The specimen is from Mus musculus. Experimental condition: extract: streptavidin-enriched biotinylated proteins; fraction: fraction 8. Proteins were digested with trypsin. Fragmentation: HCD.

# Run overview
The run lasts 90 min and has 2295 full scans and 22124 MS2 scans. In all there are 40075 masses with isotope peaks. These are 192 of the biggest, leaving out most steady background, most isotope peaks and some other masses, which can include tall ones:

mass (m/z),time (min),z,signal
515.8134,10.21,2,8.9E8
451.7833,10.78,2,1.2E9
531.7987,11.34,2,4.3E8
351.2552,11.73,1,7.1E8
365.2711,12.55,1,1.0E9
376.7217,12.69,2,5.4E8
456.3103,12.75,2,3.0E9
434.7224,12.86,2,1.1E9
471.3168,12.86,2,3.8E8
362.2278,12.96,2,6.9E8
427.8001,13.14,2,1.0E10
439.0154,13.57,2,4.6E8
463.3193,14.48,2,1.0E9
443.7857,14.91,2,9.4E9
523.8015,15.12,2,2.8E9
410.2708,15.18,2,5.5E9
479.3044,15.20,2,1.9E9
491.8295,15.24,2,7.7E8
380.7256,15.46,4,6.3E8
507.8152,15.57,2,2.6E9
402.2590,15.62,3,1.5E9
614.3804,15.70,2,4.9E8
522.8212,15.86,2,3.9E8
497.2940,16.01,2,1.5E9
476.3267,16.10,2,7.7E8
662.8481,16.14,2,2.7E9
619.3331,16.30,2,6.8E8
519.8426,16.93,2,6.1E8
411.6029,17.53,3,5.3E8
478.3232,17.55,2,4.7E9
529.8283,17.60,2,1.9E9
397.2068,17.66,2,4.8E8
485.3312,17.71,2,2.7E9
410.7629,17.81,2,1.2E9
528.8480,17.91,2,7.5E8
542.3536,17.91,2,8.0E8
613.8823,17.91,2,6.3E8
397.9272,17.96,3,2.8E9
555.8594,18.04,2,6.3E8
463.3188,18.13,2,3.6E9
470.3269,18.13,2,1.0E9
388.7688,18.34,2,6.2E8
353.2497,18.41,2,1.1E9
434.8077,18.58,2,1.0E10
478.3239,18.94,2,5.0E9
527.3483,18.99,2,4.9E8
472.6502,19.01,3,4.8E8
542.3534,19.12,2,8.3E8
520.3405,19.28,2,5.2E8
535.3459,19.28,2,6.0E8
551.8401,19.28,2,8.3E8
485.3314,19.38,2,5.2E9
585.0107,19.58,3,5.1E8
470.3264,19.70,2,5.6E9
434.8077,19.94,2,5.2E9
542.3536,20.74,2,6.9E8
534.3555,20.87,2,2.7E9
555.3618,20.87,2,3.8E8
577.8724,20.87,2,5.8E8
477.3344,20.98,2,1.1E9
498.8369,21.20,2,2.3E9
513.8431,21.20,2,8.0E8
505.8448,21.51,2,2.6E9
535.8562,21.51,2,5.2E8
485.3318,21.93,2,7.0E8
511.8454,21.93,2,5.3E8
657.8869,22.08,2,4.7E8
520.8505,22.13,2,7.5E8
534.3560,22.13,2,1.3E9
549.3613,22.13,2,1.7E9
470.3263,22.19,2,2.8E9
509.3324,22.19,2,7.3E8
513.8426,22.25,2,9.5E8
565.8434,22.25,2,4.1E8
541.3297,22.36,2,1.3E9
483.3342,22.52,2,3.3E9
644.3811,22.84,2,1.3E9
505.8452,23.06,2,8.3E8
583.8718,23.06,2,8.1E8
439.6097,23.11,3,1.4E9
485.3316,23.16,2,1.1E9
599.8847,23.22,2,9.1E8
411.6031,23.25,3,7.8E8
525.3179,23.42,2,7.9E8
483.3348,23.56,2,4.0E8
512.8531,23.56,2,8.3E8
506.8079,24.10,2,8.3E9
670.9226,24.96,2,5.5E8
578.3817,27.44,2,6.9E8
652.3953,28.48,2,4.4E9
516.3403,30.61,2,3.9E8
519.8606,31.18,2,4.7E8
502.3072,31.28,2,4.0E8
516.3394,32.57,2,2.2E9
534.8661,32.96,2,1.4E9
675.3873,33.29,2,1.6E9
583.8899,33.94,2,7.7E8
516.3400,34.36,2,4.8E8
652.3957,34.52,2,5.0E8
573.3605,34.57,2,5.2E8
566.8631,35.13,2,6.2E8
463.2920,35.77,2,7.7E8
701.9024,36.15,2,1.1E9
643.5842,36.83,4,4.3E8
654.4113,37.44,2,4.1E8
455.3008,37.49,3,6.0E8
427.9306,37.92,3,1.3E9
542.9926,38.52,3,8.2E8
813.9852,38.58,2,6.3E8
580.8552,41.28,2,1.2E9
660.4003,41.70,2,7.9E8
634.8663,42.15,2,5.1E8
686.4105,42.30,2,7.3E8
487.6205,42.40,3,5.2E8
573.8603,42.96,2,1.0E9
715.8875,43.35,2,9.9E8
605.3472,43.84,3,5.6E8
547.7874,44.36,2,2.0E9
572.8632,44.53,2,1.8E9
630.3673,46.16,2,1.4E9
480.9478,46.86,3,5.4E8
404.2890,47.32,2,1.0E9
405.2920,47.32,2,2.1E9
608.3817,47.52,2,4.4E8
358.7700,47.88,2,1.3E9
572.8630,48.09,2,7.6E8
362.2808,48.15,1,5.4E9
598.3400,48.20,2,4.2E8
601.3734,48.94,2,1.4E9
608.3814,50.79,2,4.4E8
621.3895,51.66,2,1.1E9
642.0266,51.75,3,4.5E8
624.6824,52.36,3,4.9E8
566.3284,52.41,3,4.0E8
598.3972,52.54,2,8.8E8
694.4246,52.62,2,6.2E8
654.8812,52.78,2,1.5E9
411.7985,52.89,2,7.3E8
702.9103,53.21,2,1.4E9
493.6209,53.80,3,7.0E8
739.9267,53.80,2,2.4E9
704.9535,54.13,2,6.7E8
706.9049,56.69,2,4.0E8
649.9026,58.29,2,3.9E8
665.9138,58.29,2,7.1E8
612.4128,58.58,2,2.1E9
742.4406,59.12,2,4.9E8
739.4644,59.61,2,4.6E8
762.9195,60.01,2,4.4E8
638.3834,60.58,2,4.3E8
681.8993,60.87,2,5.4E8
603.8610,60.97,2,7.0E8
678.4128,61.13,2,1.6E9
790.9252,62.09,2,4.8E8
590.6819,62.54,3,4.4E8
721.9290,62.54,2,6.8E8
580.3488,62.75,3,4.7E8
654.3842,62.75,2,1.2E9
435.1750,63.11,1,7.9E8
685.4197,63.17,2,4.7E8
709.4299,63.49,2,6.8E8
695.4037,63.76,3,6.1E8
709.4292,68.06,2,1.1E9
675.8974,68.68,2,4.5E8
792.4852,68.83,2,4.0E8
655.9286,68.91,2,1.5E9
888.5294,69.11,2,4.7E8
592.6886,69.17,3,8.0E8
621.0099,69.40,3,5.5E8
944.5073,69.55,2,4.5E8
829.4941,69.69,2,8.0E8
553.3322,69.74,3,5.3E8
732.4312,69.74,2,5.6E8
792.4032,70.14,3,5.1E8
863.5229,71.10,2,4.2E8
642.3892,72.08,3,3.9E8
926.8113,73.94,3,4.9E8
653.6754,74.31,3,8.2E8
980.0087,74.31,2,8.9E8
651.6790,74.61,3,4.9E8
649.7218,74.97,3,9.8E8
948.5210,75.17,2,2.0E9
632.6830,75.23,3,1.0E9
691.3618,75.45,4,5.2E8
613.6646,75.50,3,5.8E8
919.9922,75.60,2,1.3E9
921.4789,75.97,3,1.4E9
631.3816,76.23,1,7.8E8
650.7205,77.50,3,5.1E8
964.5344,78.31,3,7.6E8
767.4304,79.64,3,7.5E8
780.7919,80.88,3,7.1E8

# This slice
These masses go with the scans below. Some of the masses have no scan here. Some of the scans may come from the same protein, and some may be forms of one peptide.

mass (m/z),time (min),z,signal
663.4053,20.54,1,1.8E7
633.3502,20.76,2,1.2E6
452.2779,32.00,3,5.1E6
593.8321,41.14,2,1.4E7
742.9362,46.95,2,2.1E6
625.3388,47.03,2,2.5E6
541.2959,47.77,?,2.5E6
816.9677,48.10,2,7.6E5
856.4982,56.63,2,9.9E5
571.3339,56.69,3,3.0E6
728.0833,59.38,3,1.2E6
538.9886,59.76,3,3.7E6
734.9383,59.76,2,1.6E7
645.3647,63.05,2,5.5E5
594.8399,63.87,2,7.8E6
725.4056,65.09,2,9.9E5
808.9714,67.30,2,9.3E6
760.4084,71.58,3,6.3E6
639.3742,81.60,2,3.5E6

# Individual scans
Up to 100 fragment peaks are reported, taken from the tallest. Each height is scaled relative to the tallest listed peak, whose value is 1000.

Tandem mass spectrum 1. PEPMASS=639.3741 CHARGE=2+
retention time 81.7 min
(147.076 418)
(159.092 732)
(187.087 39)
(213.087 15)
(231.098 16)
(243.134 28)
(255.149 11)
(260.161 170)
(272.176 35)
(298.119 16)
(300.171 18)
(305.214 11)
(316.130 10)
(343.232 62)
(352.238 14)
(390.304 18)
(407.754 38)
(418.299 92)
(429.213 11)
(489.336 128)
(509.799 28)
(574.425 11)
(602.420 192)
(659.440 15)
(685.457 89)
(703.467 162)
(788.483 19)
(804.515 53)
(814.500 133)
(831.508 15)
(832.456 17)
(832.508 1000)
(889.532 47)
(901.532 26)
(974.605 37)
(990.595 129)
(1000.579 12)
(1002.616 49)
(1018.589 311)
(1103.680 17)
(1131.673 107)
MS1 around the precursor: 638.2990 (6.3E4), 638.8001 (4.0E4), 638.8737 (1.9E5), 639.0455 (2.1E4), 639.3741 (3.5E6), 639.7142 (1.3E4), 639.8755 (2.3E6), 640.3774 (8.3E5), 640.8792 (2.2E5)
First choice: [+304.2071]-LALTEWLQ (confident)
Protein: Protein O-GlcNAcase (Oga, Q9EQQ9)
Peak identities: {"b5": 832.51, "imm(W)": 159.09, "y1": 147.08, "b6": 1018.59, "b3": 602.42, "y2": 260.16, "b4": 703.47, "b5-H2O": 814.50, "a6": 990.60, "b2": 489.34, "b7": 1131.67, "b1": 418.30, "b4-H2O": 685.46, "a5": 804.52, "internal-WL-CO": 272.18, "y2-NH3": 243.13, "internal-WL": 300.17, "a1": 390.30, "a7": 1103.68, "internal-EW-H2O": 298.12, "internal-TE": 231.10, "internal-TE-H2O": 213.09, "b6-H2O": 1000.58, "y3-NH3": 429.21, "tag ion": 305.21, "a3": 574.43, "internal-EW": 316.13}

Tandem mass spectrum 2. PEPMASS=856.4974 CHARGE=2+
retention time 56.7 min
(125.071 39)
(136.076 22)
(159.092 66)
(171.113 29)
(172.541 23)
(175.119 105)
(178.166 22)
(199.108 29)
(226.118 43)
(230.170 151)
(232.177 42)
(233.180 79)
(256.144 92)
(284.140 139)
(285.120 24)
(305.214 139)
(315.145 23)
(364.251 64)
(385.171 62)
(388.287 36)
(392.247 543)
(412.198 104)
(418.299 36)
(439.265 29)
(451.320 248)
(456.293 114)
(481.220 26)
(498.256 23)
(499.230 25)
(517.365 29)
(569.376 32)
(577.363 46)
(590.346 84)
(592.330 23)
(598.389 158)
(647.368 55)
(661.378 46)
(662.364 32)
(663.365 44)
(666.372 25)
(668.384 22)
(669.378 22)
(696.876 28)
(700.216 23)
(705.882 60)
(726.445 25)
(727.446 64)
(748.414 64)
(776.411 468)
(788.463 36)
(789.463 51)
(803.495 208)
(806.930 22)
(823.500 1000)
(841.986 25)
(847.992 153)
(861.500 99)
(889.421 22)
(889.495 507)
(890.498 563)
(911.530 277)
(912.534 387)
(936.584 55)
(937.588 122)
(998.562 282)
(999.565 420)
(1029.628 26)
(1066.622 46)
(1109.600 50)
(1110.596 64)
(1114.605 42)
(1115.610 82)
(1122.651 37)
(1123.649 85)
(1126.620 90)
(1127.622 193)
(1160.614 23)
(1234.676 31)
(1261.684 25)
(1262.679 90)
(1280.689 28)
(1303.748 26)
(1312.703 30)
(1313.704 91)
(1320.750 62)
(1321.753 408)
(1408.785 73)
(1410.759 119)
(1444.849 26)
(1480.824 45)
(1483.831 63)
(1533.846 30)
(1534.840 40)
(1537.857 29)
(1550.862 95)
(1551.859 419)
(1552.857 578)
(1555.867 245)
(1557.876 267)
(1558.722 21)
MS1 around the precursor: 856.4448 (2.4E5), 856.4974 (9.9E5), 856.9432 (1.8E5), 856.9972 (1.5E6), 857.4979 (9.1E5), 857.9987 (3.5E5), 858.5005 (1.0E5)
First choice: [+304.2071]-SPTGEIPQFK[+304.2071] (confident)
Protein: Disco interacting protein 2 homolog C (Dip2c, E9PWR4)
Peak identities: {"y4": 823.50, "b6 iso1": 890.50, "b1": 392.25, "b6": 889.50, "b5": 776.41, "y1": 451.32, "y2": 598.39, "prec-NH3++": 847.99, "tag ion": 305.21, "a6": 861.50, "b3": 590.35, "a1": 364.25, "a5": 748.41, "y9": 1320.75, "internal-PTGE": 385.17, "b4": 647.37, "y5": 936.58, "b8": 1114.61, "y7": 1122.65, "y3": 726.45, "b9": 1261.68, "internal-PTGEI": 498.26}

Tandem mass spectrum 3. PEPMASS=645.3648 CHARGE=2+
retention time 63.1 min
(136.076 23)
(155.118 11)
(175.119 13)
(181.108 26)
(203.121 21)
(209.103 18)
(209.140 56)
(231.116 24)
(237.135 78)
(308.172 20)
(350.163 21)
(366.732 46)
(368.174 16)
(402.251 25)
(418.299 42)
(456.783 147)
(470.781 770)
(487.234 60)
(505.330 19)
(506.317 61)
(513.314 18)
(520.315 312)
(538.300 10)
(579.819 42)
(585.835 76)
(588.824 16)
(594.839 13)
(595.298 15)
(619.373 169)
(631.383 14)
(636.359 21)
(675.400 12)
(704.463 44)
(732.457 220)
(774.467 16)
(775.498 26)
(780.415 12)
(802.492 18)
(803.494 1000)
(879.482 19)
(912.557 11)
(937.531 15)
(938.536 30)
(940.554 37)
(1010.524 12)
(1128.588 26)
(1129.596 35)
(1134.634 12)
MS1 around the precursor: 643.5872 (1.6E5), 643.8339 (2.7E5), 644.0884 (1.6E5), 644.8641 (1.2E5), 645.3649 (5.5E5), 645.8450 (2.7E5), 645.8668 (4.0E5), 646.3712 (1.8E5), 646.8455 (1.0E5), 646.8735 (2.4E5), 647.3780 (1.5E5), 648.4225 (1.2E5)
First choice: [+304.2071]-LSNLAHVMT (confident)
Protein: Protein furry homolog (Fry, E9Q8I9)
Peak identities: {"b5": 803.49, "b6++": 470.78, "b7++": 520.32, "b4": 732.46, "b3": 619.37, "internal-HV": 237.14, "b8++": 585.84, "y4": 487.23, "internal-HV-CO": 209.14, "a4": 704.46, "b1": 418.30, "b6": 940.55, "a5": 775.50, "internal-AH-CO": 181.11, "internal-VM": 231.12, "internal-VM-CO": 203.12, "prec-H2O++": 636.36, "internal-AHV": 308.17, "b2": 505.33, "internal-AH": 209.10, "internal-HVM": 368.17, "a6": 912.56}

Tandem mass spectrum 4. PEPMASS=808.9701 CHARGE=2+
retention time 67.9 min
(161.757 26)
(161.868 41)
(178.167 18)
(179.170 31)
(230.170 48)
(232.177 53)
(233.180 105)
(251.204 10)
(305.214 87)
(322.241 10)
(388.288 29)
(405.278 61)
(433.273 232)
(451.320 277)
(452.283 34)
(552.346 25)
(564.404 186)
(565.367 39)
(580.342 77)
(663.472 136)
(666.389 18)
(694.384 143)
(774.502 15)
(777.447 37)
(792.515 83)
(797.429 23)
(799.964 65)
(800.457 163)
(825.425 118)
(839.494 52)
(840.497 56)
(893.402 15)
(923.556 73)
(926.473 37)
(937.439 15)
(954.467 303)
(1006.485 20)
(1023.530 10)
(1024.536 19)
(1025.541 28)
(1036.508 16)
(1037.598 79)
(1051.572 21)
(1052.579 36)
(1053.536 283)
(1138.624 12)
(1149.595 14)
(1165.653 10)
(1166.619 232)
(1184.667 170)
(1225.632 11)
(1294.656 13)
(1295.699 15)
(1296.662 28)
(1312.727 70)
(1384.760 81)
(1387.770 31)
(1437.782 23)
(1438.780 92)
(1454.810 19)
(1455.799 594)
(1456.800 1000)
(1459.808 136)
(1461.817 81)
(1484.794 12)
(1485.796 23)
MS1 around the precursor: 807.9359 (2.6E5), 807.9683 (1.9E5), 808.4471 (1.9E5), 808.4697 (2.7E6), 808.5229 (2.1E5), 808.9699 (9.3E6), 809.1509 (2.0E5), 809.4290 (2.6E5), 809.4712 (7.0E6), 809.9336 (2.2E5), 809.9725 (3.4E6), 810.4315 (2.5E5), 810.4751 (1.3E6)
First choice: [+304.2071]-QFNMEVLK[+304.2071] (confident)
Protein: Protein furry homolog (Fry, E9Q8I9)
Peak identities: {"b5": 954.47, "b6": 1053.54, "y1": 451.32, "b1": 433.27, "b7": 1166.62, "y2": 564.40, "y7": 1184.67, "prec-NH3++": 800.46, "b3": 694.38, "y3": 663.47, "b4": 825.43, "tag ion": 305.21, "y4": 792.52, "y6": 1037.60, "b2": 580.34, "y5": 923.56, "prec-H2O++": 799.96, "a1": 405.28, "a5": 926.47, "a6": 1025.54, "a2": 552.35, "a4": 797.43, "a3": 666.39, "b6-NH3": 1036.51, "b5-NH3": 937.44, "y4-H2O": 774.50, "b7-NH3": 1149.60, "a7": 1138.62}

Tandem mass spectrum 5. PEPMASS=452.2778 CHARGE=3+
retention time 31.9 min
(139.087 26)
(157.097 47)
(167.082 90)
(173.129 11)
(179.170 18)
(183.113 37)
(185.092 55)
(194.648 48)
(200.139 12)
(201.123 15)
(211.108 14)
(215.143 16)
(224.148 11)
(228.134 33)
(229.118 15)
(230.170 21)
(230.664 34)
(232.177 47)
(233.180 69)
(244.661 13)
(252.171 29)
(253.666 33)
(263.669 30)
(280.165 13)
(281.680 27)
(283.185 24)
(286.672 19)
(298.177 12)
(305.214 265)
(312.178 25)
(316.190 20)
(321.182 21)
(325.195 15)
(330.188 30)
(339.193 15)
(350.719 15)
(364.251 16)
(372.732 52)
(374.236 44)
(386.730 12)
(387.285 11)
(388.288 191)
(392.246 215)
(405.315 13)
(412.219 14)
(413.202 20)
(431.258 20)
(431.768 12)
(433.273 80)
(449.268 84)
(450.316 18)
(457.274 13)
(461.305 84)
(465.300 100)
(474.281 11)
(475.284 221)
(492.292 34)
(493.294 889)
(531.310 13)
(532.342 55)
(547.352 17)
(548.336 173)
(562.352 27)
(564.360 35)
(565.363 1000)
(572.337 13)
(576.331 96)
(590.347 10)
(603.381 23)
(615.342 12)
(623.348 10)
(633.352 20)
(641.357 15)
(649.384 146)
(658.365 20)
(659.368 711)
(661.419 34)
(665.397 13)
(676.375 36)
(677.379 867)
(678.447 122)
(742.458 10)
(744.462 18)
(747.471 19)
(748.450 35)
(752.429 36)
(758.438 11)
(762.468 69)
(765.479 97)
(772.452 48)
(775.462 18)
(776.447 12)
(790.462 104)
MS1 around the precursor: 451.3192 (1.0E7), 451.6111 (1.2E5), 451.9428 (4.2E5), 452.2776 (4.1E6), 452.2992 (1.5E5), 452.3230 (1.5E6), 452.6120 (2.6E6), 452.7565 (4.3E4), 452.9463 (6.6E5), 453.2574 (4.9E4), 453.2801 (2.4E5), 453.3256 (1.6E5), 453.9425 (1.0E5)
First choice: [+304.2071]-STPSLNK[+304.2071] (likely)
Protein: Protein furry homolog (Fry, E9Q8I9), if the peptide is right
Peak identities: {"y2": 565.36, "b2": 493.29, "b4": 677.38, "b4-H2O": 659.37, "tag ion": 305.21, "b2-H2O": 475.28, "b1": 392.25, "y2-NH3": 548.34, "a4": 649.38, "y3": 678.45, "b5": 790.46, "a2": 465.30, "y4": 765.48, "internal-PS-H2O": 167.08, "a5": 762.47, "internal-PS": 185.09, "b5-H2O": 772.45, "internal-PS-CO": 157.10, "y4-H2O++": 374.24, "internal-SL-H2O": 183.11, "y4-NH3": 748.45, "y3-NH3": 661.42, "internal-LN": 228.13, "a3": 562.35, "y2++": 283.19, "y4-H2O": 747.47, "y2-H2O": 547.35, "a1": 364.25, "internal-SL": 201.12, "internal-PSLN": 412.22, "internal-PSL-H2O": 280.17, "b3-H2O": 572.34, "internal-LN-CO": 200.14, "y5++": 431.77, "internal-PSL": 298.18, "internal-SL-CO": 173.13, "b3": 590.35}

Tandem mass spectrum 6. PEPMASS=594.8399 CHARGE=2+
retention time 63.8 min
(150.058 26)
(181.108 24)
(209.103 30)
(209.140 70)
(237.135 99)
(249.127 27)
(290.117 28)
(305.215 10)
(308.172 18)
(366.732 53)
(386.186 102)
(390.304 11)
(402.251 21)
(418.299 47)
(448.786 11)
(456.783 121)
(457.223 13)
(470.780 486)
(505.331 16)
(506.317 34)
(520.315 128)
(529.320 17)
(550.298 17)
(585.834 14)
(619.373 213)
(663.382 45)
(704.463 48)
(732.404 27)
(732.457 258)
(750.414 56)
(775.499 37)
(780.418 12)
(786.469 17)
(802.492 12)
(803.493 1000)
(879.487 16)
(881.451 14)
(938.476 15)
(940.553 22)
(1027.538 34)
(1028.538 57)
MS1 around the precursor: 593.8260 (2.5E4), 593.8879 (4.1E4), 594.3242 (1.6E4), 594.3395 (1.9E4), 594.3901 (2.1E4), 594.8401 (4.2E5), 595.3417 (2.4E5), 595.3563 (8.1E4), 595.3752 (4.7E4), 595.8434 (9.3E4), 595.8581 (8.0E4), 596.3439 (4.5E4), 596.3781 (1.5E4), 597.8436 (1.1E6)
Relative to scan 3, the neutral mass is about 101.05 Da lighter. Recurring here: scan 3's b1, b2, b3, b4, b5, b6, b6++ and b7++. Moved by the same mass: that scan's y4 to 386.19 (y3 here).
First choice: [+304.2071]-LSNLAHVM (confident)
Protein: Protein furry homolog (Fry, E9Q8I9)
Peak identities: {"b5": 803.49, "b6++": 470.78, "b4": 732.46, "b3": 619.37, "b7++": 520.32, "y3": 386.19, "internal-HV": 237.14, "internal-HV-CO": 209.14, "a4": 704.46, "b1": 418.30, "a5": 775.50, "internal-AH": 209.10, "y2": 249.13, "y1": 150.06, "internal-AH-CO": 181.11, "b6": 940.55, "internal-AHV": 308.17, "b5-NH3": 786.47, "b2": 505.33, "prec-H2O++": 585.83, "y4": 457.22, "a1": 390.30, "tag ion": 305.22}

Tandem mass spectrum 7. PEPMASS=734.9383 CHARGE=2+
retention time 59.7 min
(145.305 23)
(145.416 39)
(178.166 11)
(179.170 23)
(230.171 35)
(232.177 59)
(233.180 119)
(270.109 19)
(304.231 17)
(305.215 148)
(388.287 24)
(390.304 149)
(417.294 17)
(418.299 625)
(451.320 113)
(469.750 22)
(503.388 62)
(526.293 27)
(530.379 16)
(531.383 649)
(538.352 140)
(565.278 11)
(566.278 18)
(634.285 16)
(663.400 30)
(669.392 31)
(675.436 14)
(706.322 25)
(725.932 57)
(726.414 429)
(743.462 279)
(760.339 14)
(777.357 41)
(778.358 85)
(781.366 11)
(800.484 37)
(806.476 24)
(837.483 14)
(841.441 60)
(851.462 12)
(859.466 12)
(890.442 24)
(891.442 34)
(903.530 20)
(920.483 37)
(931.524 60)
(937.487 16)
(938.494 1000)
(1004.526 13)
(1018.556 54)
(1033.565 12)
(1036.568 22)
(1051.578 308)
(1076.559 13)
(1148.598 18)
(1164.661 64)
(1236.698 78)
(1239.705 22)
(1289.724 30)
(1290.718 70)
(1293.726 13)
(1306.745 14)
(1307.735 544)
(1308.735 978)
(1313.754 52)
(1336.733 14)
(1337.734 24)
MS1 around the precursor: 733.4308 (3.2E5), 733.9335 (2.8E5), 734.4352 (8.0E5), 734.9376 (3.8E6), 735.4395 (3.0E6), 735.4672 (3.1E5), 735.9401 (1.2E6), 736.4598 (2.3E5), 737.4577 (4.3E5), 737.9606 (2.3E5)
First choice: [+304.2071]-LLPDGMSK[+304.2071] (confident)
Protein: Protein furry homolog (Fry, E9Q8I9)
Peak identities: {"y6": 938.49, "b2": 531.38, "b1": 418.30, "y4": 726.41, "y7": 1051.58, "b4": 743.46, "a1": 390.30, "tag ion": 305.22, "y2": 538.35, "y1": 451.32, "a2": 503.39, "b6": 931.52, "y5": 841.44, "prec-H2O++": 725.93, "b7": 1018.56, "y6-H2O": 920.48, "b5": 800.48, "y3": 669.39, "y7++": 526.29, "y6++": 469.75, "a6": 903.53, "internal-PDG": 270.11, "y7-H2O": 1033.57}

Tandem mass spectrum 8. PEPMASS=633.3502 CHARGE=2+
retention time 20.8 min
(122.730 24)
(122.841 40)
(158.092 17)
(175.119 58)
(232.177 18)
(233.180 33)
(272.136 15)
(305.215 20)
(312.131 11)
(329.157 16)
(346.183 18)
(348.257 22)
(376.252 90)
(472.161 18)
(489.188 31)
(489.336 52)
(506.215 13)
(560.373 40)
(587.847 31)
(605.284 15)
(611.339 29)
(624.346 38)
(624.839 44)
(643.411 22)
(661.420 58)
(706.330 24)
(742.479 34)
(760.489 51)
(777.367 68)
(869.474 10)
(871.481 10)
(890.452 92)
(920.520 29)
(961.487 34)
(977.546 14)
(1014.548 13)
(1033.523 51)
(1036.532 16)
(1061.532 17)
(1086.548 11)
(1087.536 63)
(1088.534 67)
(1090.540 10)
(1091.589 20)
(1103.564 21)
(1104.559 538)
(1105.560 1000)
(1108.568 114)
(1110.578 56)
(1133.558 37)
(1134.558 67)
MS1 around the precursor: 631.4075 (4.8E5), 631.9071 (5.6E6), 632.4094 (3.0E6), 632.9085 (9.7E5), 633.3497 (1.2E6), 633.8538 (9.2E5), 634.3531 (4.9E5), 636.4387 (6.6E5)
First choice: [+304.2071]-AIATVC[+57.0215]GNR (confident)
Protein: Protein furry homolog (Fry, E9Q8I9)
Peak identities: {"y8": 890.45, "b1": 376.25, "y7": 777.37, "b4": 661.42, "y1": 175.12, "b2": 489.34, "b5": 760.49, "prec-NH3++": 624.84, "b3": 560.37, "prec-H2O++": 624.35, "b5-H2O": 742.48, "y4-NH3": 489.19, "b6": 920.52, "y6": 706.33, "b4-H2O": 643.41, "a1": 348.26, "tag ion": 305.22, "b8": 1091.59, "y3": 346.18, "y1-NH3": 158.09, "y3-NH3": 329.16, "y5": 605.28, "y2-NH3": 272.14, "b7": 977.55, "y4": 506.22}

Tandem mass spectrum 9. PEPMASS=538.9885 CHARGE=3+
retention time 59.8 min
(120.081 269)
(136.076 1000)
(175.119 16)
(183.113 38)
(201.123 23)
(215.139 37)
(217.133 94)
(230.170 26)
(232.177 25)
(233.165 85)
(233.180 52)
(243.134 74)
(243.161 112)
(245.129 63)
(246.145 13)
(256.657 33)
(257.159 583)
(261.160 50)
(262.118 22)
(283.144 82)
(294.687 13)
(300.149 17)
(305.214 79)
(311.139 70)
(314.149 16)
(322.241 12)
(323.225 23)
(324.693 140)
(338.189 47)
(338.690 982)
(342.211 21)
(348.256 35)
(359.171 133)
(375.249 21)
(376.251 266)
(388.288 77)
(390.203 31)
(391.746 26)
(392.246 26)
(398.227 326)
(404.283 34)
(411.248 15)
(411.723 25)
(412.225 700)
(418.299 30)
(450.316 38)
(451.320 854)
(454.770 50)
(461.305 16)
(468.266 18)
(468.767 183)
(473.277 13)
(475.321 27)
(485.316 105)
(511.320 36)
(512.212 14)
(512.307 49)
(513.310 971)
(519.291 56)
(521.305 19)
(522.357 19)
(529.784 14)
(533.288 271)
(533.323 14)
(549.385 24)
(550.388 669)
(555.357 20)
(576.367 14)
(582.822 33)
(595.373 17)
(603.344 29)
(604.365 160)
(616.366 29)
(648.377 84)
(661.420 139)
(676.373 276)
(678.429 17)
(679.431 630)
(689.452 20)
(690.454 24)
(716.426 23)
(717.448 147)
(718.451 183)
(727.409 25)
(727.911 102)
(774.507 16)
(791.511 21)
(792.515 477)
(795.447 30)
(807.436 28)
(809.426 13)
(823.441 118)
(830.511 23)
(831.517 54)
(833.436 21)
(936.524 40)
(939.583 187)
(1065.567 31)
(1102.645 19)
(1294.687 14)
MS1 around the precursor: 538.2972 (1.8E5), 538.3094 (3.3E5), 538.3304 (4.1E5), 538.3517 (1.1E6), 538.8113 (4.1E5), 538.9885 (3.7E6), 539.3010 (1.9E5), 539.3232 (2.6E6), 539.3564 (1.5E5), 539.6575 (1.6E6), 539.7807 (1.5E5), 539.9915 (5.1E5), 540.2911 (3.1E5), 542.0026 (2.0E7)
First choice: [+304.2071]-AHYFLEVK[+304.2071] (confident)
Protein: Protein furry homolog (Fry, E9Q8I9)
Peak identities: {"imm(Y)": 136.08, "b3++": 338.69, "b2": 513.31, "y1": 451.32, "b4++": 412.23, "y2": 550.39, "y3": 679.43, "b2++": 257.16, "y4": 792.52, "b3": 676.37, "b6++": 533.29, "imm(F)": 120.08, "b1": 376.25, "y5": 939.58, "b5++": 468.77, "y3-H2O": 661.42, "b4": 823.44, "a2": 485.32, "internal-FL-CO": 233.17, "a3": 648.38, "internal-YF-CO": 283.14, "tag ion": 305.21, "internal-LE": 243.13, "internal-YF": 311.14, "internal-FL": 261.16, "b5": 936.52, "internal-LE-CO": 215.14, "a1": 348.26, "b7++": 582.82, "b6": 1065.57, "internal-FLE": 390.20, "a4": 795.45, "y6": 1102.65, "y4-H2O": 774.51}

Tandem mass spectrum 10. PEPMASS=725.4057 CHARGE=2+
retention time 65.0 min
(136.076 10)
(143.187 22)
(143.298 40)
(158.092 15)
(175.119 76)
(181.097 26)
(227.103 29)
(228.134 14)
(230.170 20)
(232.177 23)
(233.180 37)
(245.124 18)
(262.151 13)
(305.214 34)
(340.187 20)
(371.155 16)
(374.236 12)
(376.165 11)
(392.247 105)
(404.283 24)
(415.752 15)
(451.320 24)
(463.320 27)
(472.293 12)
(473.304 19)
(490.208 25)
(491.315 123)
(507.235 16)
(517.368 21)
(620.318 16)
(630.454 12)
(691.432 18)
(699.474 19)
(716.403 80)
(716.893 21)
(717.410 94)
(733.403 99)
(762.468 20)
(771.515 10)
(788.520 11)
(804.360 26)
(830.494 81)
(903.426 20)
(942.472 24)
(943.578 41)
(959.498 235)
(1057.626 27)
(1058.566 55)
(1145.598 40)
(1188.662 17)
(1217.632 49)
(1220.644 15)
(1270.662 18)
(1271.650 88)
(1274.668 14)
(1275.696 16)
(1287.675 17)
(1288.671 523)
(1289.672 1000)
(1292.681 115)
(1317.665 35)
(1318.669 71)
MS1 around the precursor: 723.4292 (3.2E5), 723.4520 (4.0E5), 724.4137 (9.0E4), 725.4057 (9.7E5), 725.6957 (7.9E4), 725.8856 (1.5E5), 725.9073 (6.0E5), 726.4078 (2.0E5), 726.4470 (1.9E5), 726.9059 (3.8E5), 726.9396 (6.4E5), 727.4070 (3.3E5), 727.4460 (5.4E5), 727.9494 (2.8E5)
First choice: [+304.2071]-SVPELLNMSR (confident)
Protein: Protein furry homolog (Fry, E9Q8I9)
Peak identities: {"y8": 959.50, "b2": 491.32, "b1": 392.25, "y6": 733.40, "b4": 717.41, "b5": 830.49, "prec-H2O++": 716.40, "y1": 175.12, "y9": 1058.57, "b6": 943.58, "tag ion": 305.21, "a2": 463.32, "b7": 1057.63, "y4-NH3": 490.21, "y8-NH3": 942.47, "prec-NH3++": 716.89, "internal-PEL": 340.19, "b2-H2O": 473.30, "y2-NH3": 245.12, "b8": 1188.66, "b9": 1275.70, "y4": 507.24, "y5": 620.32, "y1-NH3": 158.09, "y2": 262.15, "y3-NH3": 376.17}

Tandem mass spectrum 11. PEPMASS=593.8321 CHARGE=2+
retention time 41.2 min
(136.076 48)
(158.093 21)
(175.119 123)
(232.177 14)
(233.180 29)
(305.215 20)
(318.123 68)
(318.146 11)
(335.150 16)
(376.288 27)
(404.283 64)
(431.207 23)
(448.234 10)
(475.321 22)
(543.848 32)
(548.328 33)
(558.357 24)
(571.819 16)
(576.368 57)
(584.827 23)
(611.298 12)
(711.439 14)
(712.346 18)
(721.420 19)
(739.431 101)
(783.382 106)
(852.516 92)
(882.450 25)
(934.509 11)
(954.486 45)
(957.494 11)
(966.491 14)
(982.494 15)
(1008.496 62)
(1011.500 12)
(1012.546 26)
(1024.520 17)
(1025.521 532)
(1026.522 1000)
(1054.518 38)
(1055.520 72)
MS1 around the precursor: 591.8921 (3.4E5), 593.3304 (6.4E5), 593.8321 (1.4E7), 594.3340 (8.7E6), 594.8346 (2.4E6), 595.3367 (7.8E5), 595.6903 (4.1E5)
First choice: [+304.2071]-VATYLC[+57.0215]R (confident)
Protein: Protein furry homolog (Fry, E9Q8I9)
Peak identities: {"y1": 175.12, "y6": 783.38, "b4": 739.43, "b5": 852.52, "y2-NH3": 318.12, "b1": 404.28, "b3": 576.37, "imm(Y)": 136.08, "a1": 376.29, "b6": 1012.55, "b3-H2O": 558.36, "y3-NH3": 431.21, "prec-H2O++": 584.83, "b2": 475.32, "y1-NH3": 158.09, "tag ion": 305.22, "b4-H2O": 721.42, "y5": 712.35, "y2": 335.15, "a4": 711.44, "y4": 611.30, "y3": 448.23}

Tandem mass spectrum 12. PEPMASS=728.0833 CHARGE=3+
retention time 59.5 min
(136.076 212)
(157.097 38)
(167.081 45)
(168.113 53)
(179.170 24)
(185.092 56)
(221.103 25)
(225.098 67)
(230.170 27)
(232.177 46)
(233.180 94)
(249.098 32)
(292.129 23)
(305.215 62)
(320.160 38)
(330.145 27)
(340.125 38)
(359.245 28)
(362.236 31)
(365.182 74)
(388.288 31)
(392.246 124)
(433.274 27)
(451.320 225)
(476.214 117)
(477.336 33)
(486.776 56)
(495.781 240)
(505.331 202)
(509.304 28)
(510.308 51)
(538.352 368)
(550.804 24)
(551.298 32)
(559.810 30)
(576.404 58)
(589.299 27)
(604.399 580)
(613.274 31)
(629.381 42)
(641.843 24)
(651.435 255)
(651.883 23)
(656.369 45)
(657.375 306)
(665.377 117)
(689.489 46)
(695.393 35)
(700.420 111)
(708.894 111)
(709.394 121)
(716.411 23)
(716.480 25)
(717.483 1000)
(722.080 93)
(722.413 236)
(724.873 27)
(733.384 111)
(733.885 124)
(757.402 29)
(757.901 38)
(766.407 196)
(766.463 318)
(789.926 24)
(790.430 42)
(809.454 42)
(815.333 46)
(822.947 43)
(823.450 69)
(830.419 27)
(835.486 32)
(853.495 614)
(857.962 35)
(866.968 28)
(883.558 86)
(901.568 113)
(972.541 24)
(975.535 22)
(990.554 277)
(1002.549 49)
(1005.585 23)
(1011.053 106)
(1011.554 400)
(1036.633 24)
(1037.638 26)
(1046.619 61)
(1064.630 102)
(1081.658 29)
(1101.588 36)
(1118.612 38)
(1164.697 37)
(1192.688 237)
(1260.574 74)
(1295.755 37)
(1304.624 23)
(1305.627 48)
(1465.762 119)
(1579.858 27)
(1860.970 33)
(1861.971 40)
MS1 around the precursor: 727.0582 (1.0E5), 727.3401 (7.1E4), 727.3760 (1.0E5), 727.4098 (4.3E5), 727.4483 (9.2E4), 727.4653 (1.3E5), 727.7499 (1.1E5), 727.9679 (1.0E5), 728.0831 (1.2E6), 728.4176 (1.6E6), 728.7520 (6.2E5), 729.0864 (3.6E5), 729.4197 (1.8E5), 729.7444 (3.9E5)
First choice: [+304.2071]-SLVLPSYQHSDLSK[+304.2071] (confident)
Protein: Protein furry homolog (Fry, E9Q8I9)
Peak identities: {"b4": 717.48, "y5": 853.50, "b3": 604.40, "y2": 538.35, "y4": 766.46, "y6": 990.55, "y3": 651.44, "y6++": 495.78, "b8": 1192.69, "prec-NH3+++": 722.41, "y1": 451.32, "imm(Y)": 136.08, "b2": 505.33, "b11++": 766.41, "y10++ iso1": 733.89, "b1": 392.25, "b10++ iso1": 709.39, "y10": 1465.76, "internal-PSYQ": 476.21, "b9++": 665.38, "b6": 901.57, "b10++": 708.89, "y10++": 733.38, "b7": 1064.63, "prec-H2O+++": 722.08, "b6-H2O": 883.56, "b12++ iso1": 823.45, "internal-HS": 225.10, "tag ion": 305.22, "b7-H2O": 1046.62, "a3": 576.40, "y6-H2O++": 486.78, "internal-PS": 185.09, "a4": 689.49, "b9-H2O++": 656.37, "internal-PS-H2O": 167.08, "b12++": 822.95, "y11++ iso1": 790.43, "b11-NH3++": 757.90, "internal-PS-CO": 157.10, "internal-HSD": 340.13, "y7": 1118.61, "a8": 1164.70, "y7-NH3": 1101.59, "a2": 477.34, "y5-H2O": 835.49, "y7-NH3++": 551.30, "internal-PSYQH": 613.27, "y7++": 559.81, "b11-H2O++": 757.40, "y10-NH3++": 724.87, "a7 iso1": 1037.64, "y6-H2O": 972.54, "y7-H2O++": 550.80, "a7": 1036.63, "y11++": 789.93, "internal-YQ": 292.13}

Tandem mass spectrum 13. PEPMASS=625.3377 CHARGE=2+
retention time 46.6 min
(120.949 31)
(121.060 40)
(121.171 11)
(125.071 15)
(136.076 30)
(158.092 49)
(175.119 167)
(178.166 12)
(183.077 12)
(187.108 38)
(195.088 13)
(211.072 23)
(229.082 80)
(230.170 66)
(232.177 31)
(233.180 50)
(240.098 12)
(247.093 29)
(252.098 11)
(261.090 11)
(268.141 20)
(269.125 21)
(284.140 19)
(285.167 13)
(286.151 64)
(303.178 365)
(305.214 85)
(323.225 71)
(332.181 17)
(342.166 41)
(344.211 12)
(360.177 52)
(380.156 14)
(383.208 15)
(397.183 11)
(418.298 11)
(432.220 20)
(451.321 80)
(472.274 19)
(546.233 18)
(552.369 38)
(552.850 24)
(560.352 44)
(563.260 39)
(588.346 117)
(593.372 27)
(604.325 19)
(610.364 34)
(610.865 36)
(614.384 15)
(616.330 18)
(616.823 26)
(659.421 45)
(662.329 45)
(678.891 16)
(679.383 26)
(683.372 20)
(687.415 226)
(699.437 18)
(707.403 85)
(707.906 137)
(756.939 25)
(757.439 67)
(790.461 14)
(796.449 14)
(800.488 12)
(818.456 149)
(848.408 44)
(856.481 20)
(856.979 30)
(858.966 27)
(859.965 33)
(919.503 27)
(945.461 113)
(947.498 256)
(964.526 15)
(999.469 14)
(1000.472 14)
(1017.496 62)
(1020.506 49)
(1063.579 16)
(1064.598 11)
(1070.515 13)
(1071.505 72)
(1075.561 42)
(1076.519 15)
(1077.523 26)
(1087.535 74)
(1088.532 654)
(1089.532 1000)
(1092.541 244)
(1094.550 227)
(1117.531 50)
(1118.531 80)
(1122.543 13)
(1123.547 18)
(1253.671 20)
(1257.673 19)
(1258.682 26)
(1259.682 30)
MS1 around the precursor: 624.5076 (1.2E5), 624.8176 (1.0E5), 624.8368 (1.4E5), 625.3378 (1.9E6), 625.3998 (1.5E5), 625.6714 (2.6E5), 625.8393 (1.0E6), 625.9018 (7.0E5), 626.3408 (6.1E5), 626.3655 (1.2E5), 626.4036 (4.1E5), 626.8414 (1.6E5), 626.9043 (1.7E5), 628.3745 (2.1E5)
First choice: [+304.2071]-PWVMEQR (confident)
Protein: Protein O-GlcNAcase (Oga, Q9EQQ9)
Peak identities: {"y2": 303.18, "b5": 947.50, "b3": 687.42, "y1": 175.12, "b4": 818.46, "b2": 588.35, "tag ion": 305.21, "y2-NH3": 286.15, "y1-NH3": 158.09, "y5": 662.33, "a3": 659.42, "a2": 560.35, "y6": 848.41, "b6": 1075.56, "y4": 563.26, "a5": 919.50, "prec-NH3++": 616.82, "y3": 432.22, "prec-H2O++": 616.33, "y4-NH3": 546.23, "a4": 790.46, "y2-H2O": 285.17}

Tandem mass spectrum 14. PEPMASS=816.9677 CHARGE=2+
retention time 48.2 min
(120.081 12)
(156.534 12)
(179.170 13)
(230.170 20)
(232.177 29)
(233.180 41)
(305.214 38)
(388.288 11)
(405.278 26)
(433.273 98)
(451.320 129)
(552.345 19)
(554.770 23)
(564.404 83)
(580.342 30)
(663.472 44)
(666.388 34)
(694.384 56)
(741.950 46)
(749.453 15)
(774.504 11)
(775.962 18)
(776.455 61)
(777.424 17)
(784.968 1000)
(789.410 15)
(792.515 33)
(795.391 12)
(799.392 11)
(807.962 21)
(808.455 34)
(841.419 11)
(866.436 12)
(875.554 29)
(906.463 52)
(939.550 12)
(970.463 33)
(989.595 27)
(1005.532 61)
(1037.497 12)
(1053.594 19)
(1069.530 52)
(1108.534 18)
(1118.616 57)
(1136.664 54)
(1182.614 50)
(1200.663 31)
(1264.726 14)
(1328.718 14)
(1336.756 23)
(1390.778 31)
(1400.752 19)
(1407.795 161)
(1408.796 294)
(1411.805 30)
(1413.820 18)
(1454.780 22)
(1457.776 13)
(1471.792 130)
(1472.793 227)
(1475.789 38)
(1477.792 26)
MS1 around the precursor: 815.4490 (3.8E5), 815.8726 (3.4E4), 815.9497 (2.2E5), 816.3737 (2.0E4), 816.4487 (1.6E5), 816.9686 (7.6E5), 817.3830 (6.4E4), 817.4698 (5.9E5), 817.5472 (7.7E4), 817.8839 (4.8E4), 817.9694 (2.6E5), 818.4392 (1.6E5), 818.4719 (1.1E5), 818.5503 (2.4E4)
Against scan 4, the neutral mass is about 16.00 Da heavier. Shared peaks include that scan's b1, b2, b3, y1, y2, y3 and y4. Shifted by that mass: that scan's b4 to 841.42, b5 to 970.46, b6 to 1069.53, b7 to 1182.61, y5 to 939.55.
First choice: [+304.2071]-QFNM[+15.9949]EVLK[+304.2071] (confident)
Protein: Protein furry homolog (Fry, E9Q8I9)
Peak identities: {"prec-CH4SO++": 784.97, "y1": 451.32, "b1": 433.27, "y2": 564.40, "b6-CH4SO": 1005.53, "b7-CH4SO": 1118.62, "b3": 694.38, "y7-CH4SO": 1136.66, "b5-CH4SO": 906.46, "b6": 1069.53, "b7": 1182.61, "y3": 663.47, "tag ion": 305.21, "prec-NH3++": 808.46, "a3": 666.39, "y4": 792.52, "b5": 970.46, "y7": 1200.66, "b2": 580.34, "y5-CH4SO": 875.55, "y6-CH4SO": 989.60, "a1": 405.28, "prec-H2O++": 807.96, "a2": 552.35, "y6": 1053.59, "b4-CH4SO": 777.42, "imm(F)": 120.08, "y5": 939.55, "b4": 841.42, "y4-H2O": 774.50}

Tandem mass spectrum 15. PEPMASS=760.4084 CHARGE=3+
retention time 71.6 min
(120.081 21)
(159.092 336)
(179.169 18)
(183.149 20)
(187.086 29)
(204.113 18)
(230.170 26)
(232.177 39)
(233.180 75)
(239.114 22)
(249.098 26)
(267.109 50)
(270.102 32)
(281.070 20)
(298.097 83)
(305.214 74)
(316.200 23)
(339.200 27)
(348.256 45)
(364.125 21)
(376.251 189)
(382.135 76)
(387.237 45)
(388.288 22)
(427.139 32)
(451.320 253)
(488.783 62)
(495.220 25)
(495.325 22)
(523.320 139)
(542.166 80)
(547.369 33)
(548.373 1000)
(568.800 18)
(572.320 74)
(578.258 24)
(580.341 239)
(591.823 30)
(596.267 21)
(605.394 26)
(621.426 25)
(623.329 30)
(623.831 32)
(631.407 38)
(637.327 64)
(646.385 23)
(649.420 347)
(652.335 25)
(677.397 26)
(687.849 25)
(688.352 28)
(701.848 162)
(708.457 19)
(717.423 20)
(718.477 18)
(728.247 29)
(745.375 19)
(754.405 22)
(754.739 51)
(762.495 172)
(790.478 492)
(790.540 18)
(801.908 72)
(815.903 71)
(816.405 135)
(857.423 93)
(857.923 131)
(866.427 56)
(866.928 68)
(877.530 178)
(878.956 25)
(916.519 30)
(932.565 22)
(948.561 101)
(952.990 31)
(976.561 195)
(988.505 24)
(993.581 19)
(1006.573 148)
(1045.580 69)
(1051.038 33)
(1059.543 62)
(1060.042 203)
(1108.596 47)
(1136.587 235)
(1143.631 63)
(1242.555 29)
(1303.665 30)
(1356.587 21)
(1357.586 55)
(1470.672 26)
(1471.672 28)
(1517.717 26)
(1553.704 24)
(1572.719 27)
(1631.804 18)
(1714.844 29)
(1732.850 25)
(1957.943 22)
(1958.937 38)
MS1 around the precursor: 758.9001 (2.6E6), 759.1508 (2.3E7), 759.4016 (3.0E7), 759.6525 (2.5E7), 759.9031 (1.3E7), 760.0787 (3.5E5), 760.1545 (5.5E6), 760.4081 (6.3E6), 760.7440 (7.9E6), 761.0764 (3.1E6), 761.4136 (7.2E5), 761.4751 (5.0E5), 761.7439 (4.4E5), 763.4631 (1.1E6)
First choice: [+304.2071]-AFGPLWC[+57.0215]HEDITPK[+304.2071] (confident)
Protein: Protein furry homolog (Fry, E9Q8I9)
Peak identities: {"y2": 548.37, "b5": 790.48, "y3": 649.42, "imm(W)": 159.09, "y1": 451.32, "b3": 580.34, "b7": 1136.59, "b6": 976.56, "b1": 376.25, "y5": 877.53, "b9++": 701.85, "y6": 1006.57, "b2": 523.32, "b11++ iso1": 816.41, "b12-H2O++ iso1": 857.92, "a6": 948.56, "b12-H2O++": 857.42, "internal-C[+57.0215]H": 298.10, "internal-C[+57.0215]HED": 542.17, "internal-HED": 382.14, "y7++": 572.32, "tag ion": 305.21, "b11++": 815.90, "b12++ iso1": 866.93, "b8++": 637.33, "y7": 1143.63, "b12++": 866.43, "prec-NH3+++": 754.74, "internal-HE": 267.11, "a7": 1108.60, "a1": 348.26, "y3-H2O": 631.41, "internal-C[+57.0215]HE": 427.14, "internal-C[+57.0215]H-CO": 270.10, "y8": 1303.67, "internal-HE-H2O": 249.10, "b4": 677.40, "b10": 1517.72, "y12++": 878.96, "y8++": 652.34, "internal-HEDI": 495.22, "a2": 495.33, "prec-H2O+++": 754.41, "internal-HE-CO": 239.11, "internal-HED-H2O": 364.13, "imm(F)": 120.08, "y9++": 745.38}

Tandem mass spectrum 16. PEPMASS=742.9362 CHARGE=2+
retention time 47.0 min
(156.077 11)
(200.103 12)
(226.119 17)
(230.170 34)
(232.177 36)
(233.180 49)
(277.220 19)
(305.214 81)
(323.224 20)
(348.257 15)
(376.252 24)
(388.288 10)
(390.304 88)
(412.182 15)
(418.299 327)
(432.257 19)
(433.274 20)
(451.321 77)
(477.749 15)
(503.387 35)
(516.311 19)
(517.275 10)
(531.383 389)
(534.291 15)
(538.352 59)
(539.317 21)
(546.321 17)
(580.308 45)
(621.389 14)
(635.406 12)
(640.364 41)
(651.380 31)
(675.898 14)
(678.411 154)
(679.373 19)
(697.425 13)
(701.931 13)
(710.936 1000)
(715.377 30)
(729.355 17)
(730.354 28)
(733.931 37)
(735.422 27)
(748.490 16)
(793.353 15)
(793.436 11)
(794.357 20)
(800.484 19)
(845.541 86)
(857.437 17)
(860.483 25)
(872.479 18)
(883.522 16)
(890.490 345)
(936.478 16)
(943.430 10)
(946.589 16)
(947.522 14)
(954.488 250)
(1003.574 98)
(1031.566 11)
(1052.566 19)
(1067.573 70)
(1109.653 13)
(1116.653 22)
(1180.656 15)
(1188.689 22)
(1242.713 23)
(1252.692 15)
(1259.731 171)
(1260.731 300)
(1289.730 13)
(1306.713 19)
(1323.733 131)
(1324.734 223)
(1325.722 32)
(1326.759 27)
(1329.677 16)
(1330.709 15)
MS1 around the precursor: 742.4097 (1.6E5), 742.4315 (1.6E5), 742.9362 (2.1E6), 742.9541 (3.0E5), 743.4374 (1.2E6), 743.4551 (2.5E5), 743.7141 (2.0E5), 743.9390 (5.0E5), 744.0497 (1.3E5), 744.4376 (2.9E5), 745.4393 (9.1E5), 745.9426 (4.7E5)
Against scan 7, the neutral mass is about 16.00 Da heavier. The peaks in common include scan 7's b1, b2, b5, y1 and y2. Moved by the same mass, divided by the ion's charge: scan 7's b6 to 947.52, y5 to 857.44, y6 to 954.49, y6++ to 477.75, y7 to 1067.57.
First choice: [+304.2071]-LLPDGM[+15.9949]SK[+304.2071] (confident)
Protein: Protein furry homolog (Fry, E9Q8I9)
Peak identities: {"prec-CH4SO++": 710.94, "b2": 531.38, "y6-CH4SO": 890.49, "b1": 418.30, "y6": 954.49, "y4-CH4SO": 678.41, "y7-CH4SO": 1003.57, "a1": 390.30, "tag ion": 305.21, "y1": 451.32, "y7": 1067.57, "y2": 538.35, "prec-H2O++": 733.93, "a2": 503.39, "b5": 800.48, "y5": 857.44, "b6-CH4SO": 883.52, "y6-H2O": 936.48, "y6++": 477.75, "y7++": 534.29, "b6": 947.52, "y3-CH4SO": 621.39, "y5-CH4SO": 793.44}

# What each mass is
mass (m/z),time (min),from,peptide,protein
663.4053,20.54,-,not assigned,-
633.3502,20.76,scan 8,[+304.2071]-AIATVC[+57.0215]GNR,Fry
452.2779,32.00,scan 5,[+304.2071]-STPSLNK[+304.2071] (uncertain),"Fry, if the peptide is right"
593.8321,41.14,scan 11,[+304.2071]-VATYLC[+57.0215]R,Fry
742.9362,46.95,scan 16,[+304.2071]-LLPDGM[+15.9949]SK[+304.2071],Fry
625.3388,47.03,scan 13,[+304.2071]-PWVMEQR,Oga
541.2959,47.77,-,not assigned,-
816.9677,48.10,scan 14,[+304.2071]-QFNM[+15.9949]EVLK[+304.2071],Fry
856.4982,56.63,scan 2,[+304.2071]-SPTGEIPQFK[+304.2071],Dip2c
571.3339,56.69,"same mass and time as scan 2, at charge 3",[+304.2071]-SPTGEIPQFK[+304.2071],Dip2c
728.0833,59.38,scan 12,[+304.2071]-SLVLPSYQHSDLSK[+304.2071],Fry
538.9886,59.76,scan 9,[+304.2071]-AHYFLEVK[+304.2071],Fry
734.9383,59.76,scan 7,[+304.2071]-LLPDGMSK[+304.2071],Fry
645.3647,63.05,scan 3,[+304.2071]-LSNLAHVMT,Fry
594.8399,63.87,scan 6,[+304.2071]-LSNLAHVM,Fry
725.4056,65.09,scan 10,[+304.2071]-SVPELLNMSR,Fry
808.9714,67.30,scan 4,[+304.2071]-QFNMEVLK[+304.2071],Fry
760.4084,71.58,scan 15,[+304.2071]-AFGPLWC[+57.0215]HEDITPK[+304.2071],Fry
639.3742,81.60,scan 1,[+304.2071]-LALTEWLQ,Oga

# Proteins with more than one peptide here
- Scans 1 and 13: 2 peptides of Protein O-GlcNAcase (Oga, Q9EQQ9). These scans cover residues 72-78 and 382-389 of its 916 residues.
- Scans 3, 4, 6, 7, 8, 9, 10, 11, 12, 14, 15 and 16: 10 peptides of Protein furry homolog (Fry, E9Q8I9). These scans cover residues 298-305, 615-622, 1241-1249, 1478-1484, 1803-1816, 2190-2198, 2270-2277, 2304-2317 and 2864-2873 of its 3020 residues. Scan 5 may belong here too.